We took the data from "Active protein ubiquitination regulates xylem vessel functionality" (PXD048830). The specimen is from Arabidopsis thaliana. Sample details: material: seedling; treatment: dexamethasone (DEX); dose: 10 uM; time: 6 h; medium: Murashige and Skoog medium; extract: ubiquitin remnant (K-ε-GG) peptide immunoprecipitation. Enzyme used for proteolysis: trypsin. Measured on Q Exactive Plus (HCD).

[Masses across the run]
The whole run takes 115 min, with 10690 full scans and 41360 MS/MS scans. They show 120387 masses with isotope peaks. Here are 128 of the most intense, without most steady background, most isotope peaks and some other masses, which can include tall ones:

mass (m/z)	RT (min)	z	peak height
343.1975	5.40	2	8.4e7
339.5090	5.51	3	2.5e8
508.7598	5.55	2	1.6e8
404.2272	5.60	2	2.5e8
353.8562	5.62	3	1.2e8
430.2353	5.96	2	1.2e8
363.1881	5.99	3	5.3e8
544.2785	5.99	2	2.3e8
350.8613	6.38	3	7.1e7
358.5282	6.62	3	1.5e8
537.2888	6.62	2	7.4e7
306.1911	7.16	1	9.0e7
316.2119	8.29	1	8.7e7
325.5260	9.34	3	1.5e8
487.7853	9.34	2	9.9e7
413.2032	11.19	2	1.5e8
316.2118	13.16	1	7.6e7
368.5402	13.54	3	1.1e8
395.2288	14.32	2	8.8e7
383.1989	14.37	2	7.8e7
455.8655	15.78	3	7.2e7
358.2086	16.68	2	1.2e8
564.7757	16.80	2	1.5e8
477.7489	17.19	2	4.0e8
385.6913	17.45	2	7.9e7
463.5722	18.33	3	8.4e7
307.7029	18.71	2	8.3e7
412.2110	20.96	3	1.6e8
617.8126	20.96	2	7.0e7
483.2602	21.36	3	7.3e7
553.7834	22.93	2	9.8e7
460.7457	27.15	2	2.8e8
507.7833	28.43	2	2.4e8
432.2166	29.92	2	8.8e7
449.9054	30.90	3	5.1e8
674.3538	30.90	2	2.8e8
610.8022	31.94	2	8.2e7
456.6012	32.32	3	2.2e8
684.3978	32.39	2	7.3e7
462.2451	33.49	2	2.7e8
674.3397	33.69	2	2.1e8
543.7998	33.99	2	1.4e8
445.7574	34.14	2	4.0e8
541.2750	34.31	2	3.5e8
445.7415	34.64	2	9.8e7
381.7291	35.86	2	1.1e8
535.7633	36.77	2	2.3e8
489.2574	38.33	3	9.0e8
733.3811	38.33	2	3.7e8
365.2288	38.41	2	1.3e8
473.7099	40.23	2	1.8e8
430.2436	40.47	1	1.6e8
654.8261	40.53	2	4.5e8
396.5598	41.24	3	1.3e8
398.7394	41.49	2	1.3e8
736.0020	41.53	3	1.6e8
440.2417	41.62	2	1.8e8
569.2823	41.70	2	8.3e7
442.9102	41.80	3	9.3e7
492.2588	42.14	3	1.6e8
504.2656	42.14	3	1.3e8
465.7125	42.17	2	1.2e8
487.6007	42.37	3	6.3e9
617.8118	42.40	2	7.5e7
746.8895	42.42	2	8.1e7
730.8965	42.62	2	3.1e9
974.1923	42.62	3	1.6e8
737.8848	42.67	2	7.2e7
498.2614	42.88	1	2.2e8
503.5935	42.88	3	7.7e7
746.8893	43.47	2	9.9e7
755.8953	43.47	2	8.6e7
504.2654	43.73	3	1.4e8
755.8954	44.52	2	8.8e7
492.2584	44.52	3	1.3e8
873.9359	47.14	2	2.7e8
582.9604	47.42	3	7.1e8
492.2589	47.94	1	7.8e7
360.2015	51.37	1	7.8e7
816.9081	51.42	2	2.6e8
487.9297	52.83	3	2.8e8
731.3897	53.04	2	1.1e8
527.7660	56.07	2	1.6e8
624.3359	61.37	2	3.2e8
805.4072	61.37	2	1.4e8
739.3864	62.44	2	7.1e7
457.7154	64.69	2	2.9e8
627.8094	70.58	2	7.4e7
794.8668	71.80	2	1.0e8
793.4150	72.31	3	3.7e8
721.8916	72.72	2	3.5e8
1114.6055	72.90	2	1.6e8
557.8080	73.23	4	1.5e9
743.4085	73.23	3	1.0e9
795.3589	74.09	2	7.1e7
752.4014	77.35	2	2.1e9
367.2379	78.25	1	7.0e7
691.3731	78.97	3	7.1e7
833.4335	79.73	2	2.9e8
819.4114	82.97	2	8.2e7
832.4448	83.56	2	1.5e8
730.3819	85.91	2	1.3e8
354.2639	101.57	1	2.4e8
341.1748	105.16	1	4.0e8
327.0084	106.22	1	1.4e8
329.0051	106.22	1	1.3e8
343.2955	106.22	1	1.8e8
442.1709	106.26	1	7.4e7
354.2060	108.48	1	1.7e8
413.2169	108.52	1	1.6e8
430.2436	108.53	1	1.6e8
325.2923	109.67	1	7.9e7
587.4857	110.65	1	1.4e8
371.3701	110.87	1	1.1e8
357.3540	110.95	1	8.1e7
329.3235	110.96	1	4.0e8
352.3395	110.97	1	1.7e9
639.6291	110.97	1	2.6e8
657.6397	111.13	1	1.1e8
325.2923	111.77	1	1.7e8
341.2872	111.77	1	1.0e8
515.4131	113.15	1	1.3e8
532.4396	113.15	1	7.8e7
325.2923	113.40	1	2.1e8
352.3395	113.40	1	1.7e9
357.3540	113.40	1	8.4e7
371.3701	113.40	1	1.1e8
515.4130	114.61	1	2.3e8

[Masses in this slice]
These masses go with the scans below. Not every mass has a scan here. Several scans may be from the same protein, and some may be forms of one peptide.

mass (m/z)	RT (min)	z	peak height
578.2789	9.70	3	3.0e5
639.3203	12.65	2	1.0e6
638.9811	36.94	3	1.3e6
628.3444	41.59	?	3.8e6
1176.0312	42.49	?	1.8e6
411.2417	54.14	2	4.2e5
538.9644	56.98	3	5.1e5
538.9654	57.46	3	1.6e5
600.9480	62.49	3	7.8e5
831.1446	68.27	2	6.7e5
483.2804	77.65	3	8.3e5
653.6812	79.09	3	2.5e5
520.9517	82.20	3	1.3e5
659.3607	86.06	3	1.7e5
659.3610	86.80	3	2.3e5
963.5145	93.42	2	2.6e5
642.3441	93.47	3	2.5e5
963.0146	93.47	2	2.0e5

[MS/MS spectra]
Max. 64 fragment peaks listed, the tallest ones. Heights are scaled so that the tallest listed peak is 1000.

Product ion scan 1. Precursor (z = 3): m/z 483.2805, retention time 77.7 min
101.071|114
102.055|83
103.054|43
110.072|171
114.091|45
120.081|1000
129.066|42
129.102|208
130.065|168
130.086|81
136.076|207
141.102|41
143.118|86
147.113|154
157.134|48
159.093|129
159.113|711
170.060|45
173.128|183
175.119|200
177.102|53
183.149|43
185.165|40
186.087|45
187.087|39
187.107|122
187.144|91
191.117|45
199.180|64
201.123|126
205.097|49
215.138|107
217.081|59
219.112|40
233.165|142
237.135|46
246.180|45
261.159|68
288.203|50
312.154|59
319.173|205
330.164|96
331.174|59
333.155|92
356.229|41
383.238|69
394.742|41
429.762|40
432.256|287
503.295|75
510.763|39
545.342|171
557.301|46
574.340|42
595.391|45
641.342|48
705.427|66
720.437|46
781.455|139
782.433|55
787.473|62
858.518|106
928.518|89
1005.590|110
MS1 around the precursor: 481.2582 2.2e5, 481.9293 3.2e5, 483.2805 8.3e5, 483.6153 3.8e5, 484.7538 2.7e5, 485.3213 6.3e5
Marked peaks:
120.081,immonium F
432.256,y4
319.173,y3
175.119,y1
173.128,a2
545.342,y5
201.123,b2
1005.590,y8
858.518,y7
330.164,b3
102.055,immonium E
503.295,y8++
787.473,y6
312.154,b3-H2O
429.762,y7++
First choice: LSEIFAK(gg)IIGSR [0.99]

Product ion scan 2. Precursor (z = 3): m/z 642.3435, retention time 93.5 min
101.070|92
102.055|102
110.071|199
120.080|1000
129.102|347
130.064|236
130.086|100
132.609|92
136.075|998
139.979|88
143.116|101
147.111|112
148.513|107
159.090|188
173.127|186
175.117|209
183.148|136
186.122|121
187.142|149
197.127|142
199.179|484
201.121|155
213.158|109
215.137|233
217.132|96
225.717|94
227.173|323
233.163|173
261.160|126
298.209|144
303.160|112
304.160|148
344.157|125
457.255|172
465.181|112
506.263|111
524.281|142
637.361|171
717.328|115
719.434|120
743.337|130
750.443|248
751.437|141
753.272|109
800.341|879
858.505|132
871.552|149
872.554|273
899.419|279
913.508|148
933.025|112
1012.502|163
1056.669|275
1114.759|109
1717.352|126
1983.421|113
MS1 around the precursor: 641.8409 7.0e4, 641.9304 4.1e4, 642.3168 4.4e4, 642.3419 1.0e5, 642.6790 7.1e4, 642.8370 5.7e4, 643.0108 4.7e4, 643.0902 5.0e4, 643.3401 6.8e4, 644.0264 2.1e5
Marked peaks:
120.080,immonium F
136.075,immonium Y
899.419,y7
750.443,b7
175.117,y1
637.361,b6
1012.502,y8
304.160,y2
913.508,b8
524.281,PNLAQ internal
183.148,a2
743.337,y5
102.055,immonium E
101.070,immonium Q
First choice: IPNLAQIYLVGFYEER [0.90]

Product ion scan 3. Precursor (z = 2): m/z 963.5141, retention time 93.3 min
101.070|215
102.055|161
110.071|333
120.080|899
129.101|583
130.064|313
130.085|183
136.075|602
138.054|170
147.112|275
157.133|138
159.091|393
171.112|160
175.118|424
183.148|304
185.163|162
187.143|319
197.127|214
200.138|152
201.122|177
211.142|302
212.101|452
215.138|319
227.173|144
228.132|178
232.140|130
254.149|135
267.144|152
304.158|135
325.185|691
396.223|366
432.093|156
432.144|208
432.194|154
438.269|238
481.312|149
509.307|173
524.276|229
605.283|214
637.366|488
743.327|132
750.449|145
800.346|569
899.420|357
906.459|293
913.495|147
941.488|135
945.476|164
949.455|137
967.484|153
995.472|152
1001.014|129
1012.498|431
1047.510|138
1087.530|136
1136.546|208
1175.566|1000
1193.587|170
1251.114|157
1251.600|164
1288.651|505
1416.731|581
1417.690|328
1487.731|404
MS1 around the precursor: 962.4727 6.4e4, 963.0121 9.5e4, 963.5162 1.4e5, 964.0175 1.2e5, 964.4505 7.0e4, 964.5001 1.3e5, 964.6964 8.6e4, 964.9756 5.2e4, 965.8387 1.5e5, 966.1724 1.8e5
Marked peaks:
1175.566,y9
120.080,immonium F
325.185,b3
136.075,immonium Y
1416.731,y11
800.346,y6
1288.651,y10
637.366,b6
212.101,PN internal
1012.498,y8
175.118,y1
1487.731,y12
396.223,PNLA internal
899.420,y7
183.148,a2
211.142,b2
906.459,y15++
438.269,b4
524.276,PNLAQ internal
101.070,immonium Q
228.132,NL internal
509.307,b5
102.055,immonium E
995.472,y8-NH3
200.138,NL-CO internal
481.312,a5
913.495,b8
750.449,b7
304.158,y2
743.327,y5
First choice: IPNLAQIYLVGFYEER selected as M+1 [0.99]

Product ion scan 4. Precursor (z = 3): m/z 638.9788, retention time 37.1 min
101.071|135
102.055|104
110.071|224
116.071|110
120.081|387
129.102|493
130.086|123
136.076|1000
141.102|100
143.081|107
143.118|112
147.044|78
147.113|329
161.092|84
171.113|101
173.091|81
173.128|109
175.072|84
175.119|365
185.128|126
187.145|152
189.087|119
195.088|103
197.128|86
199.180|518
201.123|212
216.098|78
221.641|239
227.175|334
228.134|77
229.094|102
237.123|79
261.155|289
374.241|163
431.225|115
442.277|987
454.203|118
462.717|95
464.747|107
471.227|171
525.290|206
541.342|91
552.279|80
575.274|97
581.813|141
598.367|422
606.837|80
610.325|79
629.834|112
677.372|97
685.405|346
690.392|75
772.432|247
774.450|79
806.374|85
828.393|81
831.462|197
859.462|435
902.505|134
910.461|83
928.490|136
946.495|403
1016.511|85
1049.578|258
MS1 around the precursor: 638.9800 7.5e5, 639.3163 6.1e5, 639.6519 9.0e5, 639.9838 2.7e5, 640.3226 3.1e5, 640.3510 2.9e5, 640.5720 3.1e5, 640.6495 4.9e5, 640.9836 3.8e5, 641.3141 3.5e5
Marked peaks:
136.076,immonium Y
442.277,y4
859.462,y9
598.367,y6
946.495,y10
120.081,immonium F
175.119,y1
685.405,y7
772.432,y8
221.641,y4++
928.490,y10-H2O
189.087,b2
431.225,b3
143.118,VA-CO internal
464.747,y10-H2O++
229.094,NN internal
171.113,VA internal
541.342,y5
197.128,VP internal
806.374,b6
161.092,a2
175.072,SS internal
First choice: STK(gg)FNNYSSSSGVPVAR [0.99]

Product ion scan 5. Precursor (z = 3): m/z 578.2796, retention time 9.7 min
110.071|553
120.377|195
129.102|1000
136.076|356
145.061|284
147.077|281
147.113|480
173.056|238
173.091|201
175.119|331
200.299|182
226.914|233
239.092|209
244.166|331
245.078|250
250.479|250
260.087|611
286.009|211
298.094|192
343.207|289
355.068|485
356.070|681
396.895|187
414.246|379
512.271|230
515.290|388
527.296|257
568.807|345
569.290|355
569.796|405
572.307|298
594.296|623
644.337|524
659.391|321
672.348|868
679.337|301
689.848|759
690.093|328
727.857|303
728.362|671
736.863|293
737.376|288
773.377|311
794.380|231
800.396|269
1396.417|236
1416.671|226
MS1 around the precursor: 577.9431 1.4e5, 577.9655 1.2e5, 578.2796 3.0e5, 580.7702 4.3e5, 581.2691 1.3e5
Marked peaks:
672.348,y11++
728.362,y12-NH3++
260.087,b3
644.337,y6
515.290,y5
414.246,y4
175.119,y1
773.377,y7
727.857,y12-H2O++
572.307,y9++
736.863,y12++
343.207,y3
145.061,b2
794.380,y13++
First choice: SGDEAEKK(gg)EETAAPR selected as M+1 [0.70] / SGDEAEK(gg)KEETAAPR selected as M+1 [0.25]
Localization is not certain.

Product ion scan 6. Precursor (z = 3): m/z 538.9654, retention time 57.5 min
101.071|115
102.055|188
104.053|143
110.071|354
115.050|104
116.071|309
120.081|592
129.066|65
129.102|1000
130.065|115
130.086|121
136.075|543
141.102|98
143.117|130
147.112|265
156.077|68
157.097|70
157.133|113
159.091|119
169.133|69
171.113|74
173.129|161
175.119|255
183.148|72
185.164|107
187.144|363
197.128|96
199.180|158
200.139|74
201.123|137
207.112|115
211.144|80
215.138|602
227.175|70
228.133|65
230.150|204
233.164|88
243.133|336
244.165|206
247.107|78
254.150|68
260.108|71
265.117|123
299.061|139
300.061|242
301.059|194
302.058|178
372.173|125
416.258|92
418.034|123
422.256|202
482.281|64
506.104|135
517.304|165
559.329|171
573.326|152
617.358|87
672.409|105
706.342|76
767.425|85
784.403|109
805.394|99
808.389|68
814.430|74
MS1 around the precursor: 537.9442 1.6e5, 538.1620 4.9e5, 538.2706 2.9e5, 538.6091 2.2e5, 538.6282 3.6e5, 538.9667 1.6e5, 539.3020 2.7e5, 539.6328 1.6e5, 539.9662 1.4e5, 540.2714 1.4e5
Marked peaks:
215.138,a2
243.133,b2
116.071,y1
244.165,y2
102.055,immonium E
573.326,y5
372.173,b3
814.430,b6
First choice: LEELSK(gg)NIDLTKP selected as M+1 [0.60] / LEELSKNIDLTK(gg)P selected as M+1 [0.10]
Localization is not certain.

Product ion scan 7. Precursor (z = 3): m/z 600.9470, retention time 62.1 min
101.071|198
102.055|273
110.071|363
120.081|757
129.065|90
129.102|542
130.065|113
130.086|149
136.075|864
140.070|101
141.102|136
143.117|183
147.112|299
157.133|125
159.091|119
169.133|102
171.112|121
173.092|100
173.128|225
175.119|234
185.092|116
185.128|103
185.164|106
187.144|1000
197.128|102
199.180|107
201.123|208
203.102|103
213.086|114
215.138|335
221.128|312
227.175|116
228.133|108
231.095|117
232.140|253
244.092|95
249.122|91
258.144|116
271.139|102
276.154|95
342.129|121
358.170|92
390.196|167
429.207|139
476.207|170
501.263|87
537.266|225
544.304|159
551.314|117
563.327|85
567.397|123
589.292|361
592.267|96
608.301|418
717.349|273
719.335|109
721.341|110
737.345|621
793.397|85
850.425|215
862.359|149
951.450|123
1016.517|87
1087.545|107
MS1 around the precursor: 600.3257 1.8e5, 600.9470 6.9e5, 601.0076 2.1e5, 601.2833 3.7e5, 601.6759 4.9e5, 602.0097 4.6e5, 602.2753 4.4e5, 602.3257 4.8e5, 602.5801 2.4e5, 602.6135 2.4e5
Marked peaks:
136.075,immonium Y
120.081,immonium F
737.345,y6
129.102,y1-H2O
608.301,y5
147.112,y1
102.055,a1
537.266,y4
850.425,y7
476.207,b7++
390.196,y3
130.086,y1-NH3
862.359,b6-H2O
429.207,K(gg)DA internal
342.129,b3-H2O
231.095,b2
258.144,y2-H2O
213.086,b2-H2O
130.065,y2-NH3++
721.341,y11++
719.335,y6-H2O
203.102,a2
592.267,YK(gg)DA internal
276.154,y2
First choice: ETEYK(gg)DALEAFNEK [0.99]

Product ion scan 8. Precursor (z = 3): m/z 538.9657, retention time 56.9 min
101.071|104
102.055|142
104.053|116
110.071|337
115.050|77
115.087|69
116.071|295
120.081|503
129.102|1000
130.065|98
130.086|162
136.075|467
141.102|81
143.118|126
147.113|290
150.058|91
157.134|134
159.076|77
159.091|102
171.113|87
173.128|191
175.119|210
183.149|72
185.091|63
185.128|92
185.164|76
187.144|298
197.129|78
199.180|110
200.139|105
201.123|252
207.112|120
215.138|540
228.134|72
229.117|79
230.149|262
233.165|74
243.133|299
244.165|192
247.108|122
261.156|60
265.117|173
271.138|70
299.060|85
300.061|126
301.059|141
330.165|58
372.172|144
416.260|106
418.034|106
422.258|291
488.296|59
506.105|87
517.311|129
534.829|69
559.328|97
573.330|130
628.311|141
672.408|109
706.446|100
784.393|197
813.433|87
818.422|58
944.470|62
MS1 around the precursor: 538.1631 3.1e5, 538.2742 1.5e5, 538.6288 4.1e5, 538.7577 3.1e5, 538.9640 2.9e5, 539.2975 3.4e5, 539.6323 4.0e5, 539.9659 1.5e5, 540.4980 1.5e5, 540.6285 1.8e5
Marked peaks:
215.138,a2
243.133,b2
116.071,y1
244.165,y2
372.172,b3
102.055,immonium E
573.330,y5
First choice: LEELSK(gg)NIDLTKP selected as M+1 [0.50]

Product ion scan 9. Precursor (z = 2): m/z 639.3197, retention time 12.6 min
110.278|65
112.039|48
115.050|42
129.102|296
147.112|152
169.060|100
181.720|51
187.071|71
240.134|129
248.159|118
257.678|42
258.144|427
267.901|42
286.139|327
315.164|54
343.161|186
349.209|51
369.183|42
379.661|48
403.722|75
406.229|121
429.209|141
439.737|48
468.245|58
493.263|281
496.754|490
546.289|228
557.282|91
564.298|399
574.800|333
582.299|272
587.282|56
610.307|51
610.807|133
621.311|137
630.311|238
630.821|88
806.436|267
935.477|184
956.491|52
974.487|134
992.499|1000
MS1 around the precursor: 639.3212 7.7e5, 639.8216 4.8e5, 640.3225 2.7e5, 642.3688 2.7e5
Marked peaks:
992.499,y9
496.754,y9++
258.144,a3
564.298,y6
574.800,y11++
286.139,b3
129.102,y1-H2O
493.263,y5
806.436,y7
630.311,parent-H2O++
546.289,y10++
343.161,b4
935.477,y8
147.112,y1
429.209,GEK(gg) internal
974.487,y9-H2O
406.229,y4
248.159,y2
169.060,b2-H2O
403.722,y7++
187.071,b2
468.245,y8++
315.164,a4
349.209,y3
First choice: (ac)-SGVGEK(gg)ASGTTK [0.99]

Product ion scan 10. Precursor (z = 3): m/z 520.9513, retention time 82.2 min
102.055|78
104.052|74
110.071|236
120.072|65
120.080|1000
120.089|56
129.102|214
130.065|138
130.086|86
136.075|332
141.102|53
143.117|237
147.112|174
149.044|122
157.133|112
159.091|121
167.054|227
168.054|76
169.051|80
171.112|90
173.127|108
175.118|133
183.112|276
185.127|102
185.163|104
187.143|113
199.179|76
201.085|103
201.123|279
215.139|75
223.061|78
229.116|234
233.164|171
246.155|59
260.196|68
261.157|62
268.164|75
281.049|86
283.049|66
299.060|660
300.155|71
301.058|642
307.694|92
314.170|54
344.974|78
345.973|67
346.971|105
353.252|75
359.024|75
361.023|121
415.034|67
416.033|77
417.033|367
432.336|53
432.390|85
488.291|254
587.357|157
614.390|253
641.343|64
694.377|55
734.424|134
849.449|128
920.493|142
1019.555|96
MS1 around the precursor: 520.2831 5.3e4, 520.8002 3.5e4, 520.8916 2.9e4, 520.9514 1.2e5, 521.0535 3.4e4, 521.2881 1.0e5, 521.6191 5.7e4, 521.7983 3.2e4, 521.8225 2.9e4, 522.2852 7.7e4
Marked peaks:
120.080,immonium F
201.123,a2
488.291,y3
229.116,b2
587.357,y4
920.493,y7
734.424,y5
175.118,y1
849.449,y6
1019.555,y8
102.055,immonium E
300.155,DLA internal
641.343,b6
246.155,y2
694.377,b7-H2O
314.170,LAE internal
First choice: LDLAEVADFVK(gg)AR [0.99]

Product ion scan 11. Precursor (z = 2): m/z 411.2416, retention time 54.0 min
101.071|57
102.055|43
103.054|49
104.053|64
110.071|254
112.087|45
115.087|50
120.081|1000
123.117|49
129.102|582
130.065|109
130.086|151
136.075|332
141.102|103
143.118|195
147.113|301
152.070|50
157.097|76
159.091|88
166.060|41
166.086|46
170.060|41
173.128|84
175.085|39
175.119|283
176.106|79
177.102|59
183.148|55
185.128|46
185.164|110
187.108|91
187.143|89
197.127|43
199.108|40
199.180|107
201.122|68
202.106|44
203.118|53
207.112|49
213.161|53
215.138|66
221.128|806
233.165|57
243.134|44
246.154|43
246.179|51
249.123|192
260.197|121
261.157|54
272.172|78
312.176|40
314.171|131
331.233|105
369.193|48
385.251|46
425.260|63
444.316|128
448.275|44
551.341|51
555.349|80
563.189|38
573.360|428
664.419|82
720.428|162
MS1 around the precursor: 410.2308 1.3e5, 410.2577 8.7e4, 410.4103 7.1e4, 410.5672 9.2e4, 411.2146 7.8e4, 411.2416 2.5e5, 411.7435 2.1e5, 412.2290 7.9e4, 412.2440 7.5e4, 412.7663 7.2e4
Marked peaks:
120.081,immonium F
221.128,a2
129.102,y1-H2O
573.360,y5
147.113,y1
249.123,b2
720.428,y6
130.086,y1-NH3
314.171,ELA internal
444.316,y4
260.197,y2
331.233,y3
555.349,y5-H2O
215.138,EL-CO internal
185.128,LA internal
243.134,EL internal
102.055,immonium E
First choice: TFELALK [0.99]

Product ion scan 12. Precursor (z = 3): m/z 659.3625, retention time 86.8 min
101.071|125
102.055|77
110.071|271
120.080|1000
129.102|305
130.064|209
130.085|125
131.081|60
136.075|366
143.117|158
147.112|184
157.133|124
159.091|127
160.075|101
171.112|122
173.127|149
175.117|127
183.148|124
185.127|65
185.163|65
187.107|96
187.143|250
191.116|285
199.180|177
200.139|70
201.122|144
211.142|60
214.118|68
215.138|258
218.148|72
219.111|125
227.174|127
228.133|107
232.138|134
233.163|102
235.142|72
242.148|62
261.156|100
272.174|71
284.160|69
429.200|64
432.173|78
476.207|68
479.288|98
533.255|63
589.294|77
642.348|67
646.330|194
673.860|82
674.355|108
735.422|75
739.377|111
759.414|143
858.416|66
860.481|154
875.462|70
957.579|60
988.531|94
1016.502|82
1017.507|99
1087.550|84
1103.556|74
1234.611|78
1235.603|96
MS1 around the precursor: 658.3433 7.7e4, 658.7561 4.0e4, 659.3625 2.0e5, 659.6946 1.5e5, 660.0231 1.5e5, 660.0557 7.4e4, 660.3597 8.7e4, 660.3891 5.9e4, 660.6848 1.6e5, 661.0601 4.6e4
Marked peaks:
120.080,immonium F
129.102,y1-H2O
191.116,a2
646.330,y6
147.112,y1
860.481,y8
201.122,y2-NH3
759.414,y7
130.085,y1-NH3
101.071,immonium Q
219.111,b2
988.531,b8
102.055,immonium E
218.148,y2
875.462,b7
200.139,y2-H2O
858.416,b7-NH3
533.255,y5
First choice: AFTEK(gg)AILQTILDAEAK [0.99]

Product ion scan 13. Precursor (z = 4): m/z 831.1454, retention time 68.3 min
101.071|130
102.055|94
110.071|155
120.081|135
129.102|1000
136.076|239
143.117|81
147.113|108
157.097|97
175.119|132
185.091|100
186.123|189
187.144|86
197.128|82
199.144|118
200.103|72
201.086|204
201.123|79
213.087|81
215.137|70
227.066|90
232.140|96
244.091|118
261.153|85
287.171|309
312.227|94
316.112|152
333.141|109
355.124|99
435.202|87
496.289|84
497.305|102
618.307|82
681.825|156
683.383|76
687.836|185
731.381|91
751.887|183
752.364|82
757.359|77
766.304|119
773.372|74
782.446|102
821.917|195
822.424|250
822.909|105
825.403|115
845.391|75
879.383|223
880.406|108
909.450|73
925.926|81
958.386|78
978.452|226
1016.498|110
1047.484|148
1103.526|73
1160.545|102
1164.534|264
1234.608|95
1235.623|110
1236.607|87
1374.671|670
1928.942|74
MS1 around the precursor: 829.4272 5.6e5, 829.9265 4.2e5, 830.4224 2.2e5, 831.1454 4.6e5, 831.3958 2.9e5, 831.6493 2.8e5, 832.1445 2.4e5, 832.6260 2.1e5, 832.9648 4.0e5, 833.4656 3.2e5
Marked peaks: nothing assigned
First choice: no reliable match

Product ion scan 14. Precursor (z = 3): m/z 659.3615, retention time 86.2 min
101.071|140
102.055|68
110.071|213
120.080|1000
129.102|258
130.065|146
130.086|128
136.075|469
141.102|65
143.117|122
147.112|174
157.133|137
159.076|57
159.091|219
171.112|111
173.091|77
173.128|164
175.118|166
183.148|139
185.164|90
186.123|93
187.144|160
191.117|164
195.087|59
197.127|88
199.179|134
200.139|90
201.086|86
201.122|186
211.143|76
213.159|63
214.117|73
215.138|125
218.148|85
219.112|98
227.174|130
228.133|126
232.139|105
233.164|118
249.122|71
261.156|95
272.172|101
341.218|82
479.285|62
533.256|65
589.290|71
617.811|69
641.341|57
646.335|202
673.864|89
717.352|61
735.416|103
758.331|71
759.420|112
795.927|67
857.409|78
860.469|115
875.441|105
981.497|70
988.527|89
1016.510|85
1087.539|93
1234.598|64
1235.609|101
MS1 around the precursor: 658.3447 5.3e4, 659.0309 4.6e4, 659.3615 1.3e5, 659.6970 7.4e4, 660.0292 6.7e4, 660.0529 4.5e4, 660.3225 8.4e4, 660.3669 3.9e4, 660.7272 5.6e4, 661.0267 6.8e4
Same precursor as scan 12. Recurring here: scan 12's b2, y1, y2, y5, y6, y7 and y8.
Marked peaks:
120.080,immonium F
129.102,y1-H2O
646.335,y6
201.122,y2-NH3
147.112,y1
191.117,a2
101.071,immonium Q
130.086,y1-NH3
860.469,y8
759.420,y7
219.112,b2
200.139,y2-H2O
988.527,parent++
218.148,y2
102.055,immonium E
533.256,y5
First choice: AFTEK(gg)AILQTILDAEAK [0.99]

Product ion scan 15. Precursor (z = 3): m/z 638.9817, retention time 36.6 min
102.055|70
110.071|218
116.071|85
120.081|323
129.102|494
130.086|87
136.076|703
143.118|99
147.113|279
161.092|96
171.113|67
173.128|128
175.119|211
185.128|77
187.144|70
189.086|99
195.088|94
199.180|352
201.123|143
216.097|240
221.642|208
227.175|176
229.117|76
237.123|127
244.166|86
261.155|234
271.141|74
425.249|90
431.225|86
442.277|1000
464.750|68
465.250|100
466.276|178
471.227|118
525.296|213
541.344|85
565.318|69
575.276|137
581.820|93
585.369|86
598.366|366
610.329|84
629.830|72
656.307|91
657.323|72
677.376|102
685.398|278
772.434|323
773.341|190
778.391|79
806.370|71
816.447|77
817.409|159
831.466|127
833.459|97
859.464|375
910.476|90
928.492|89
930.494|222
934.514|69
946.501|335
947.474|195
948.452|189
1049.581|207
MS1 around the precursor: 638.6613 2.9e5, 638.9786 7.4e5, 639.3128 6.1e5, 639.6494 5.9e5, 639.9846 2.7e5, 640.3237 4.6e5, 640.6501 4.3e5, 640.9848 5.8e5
Same precursor as scan 4. Shared peaks include scan 4's y4, y4++, y5, y6, y7, y8, y9 and y10.
Marked peaks:
442.277,y4
136.076,immonium Y
859.464,y9
598.366,y6
946.501,y10
772.434,y8
120.081,immonium F
685.398,y7
175.119,y1
221.642,y4++
189.086,b2
143.118,VA-CO internal
161.092,a2
425.249,y4-NH3
928.492,y10-H2O
431.225,b3
541.344,y5
806.370,b6
464.750,y10-H2O++
171.113,VA internal
First choice: STK(gg)FNNYSSSSGVPVAR [0.99]

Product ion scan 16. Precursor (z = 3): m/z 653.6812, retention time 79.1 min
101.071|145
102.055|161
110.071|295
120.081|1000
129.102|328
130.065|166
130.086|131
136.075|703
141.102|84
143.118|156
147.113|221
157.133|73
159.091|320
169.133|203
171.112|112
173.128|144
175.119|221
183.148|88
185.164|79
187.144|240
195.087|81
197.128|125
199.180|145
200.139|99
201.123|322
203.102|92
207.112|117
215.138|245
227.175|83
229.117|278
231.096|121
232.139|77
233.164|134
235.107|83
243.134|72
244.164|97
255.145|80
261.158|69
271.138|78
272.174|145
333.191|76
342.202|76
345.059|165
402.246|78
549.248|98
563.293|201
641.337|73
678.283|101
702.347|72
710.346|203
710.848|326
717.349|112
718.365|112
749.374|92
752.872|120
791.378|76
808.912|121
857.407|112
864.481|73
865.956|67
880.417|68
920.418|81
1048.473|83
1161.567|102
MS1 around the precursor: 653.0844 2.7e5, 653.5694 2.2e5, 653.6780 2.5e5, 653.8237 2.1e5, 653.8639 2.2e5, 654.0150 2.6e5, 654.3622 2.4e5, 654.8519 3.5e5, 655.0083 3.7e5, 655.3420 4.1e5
Marked peaks:
129.102,y1-H2O
201.123,a2
229.117,b2
147.113,y1
130.065,y2-NH3++
102.055,immonium E
101.071,immonium Q
130.086,y1-NH3
752.872,y12++
1161.567,y10
678.283,y6
549.248,y5
1048.473,y9
920.418,y8
791.378,y7
342.202,b3
702.347,y11++
865.956,y14++
First choice: VELITK(gg)LQELEGESEK [0.99]

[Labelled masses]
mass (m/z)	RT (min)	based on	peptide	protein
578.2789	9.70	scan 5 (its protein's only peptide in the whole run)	SGDEAEKK(gg)EETAAPR selected as M+1 (site uncertain)	CNX1 (rests on one peptide)
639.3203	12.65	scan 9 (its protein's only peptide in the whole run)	(ac)-SGVGEK(gg)ASGTTK	LSM6B (rests on one peptide)
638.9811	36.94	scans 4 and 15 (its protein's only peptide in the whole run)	STK(gg)FNNYSSSSGVPVAR	TAT (rests on one peptide)
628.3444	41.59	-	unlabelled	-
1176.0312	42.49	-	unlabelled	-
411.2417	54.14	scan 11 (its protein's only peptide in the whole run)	TFELALK	hypothetical protein (A0A7G2F653) (rests on one peptide)
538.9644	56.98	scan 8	LEELSK(gg)NIDLTKP selected as M+1 (only a guess)	1,4-alpha-glucan branching enzyme (A0A7G2F5C1), if the peptide is right
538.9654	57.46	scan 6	LEELSK(gg)NIDLTKP selected as M+1 (uncertain)	1,4-alpha-glucan branching enzyme (A0A7G2F5C1), if the peptide is right
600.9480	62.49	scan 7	ETEYK(gg)DALEAFNEK	1,4-alpha-glucan branching enzyme (A0A7G2F5C1)
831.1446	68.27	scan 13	unlabelled	-
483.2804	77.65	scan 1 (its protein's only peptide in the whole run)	LSEIFAK(gg)IIGSR	CYP51G1 (rests on one peptide)
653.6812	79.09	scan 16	VELITK(gg)LQELEGESEK	1,4-alpha-glucan branching enzyme (A0A7G2F5C1)
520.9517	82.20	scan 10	LDLAEVADFVK(gg)AR	ACLA-3
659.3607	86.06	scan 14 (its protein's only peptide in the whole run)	AFTEK(gg)AILQTILDAEAK	ACX3 (rests on one peptide)
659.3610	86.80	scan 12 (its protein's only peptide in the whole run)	AFTEK(gg)AILQTILDAEAK	ACX3 (rests on one peptide)
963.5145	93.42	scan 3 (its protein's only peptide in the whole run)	IPNLAQIYLVGFYEER selected as M+1	Uncharacterized protein (A0A654EU67) (rests on one peptide)
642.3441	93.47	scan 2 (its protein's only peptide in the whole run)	IPNLAQIYLVGFYEER	Uncharacterized protein (A0A654EU67) (rests on one peptide)
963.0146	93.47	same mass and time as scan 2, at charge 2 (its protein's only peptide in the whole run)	IPNLAQIYLVGFYEER	Uncharacterized protein (A0A654EU67) (rests on one peptide)

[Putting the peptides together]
- Scans 7 and 16: 2 peptides of 1,4-alpha-glucan branching enzyme (AT9943_LOCUS18239, A0A7G2F5C1). These scans cover residues 673-686 and 691-706 of its 724 residues. Scans 6 and 8 may belong here too.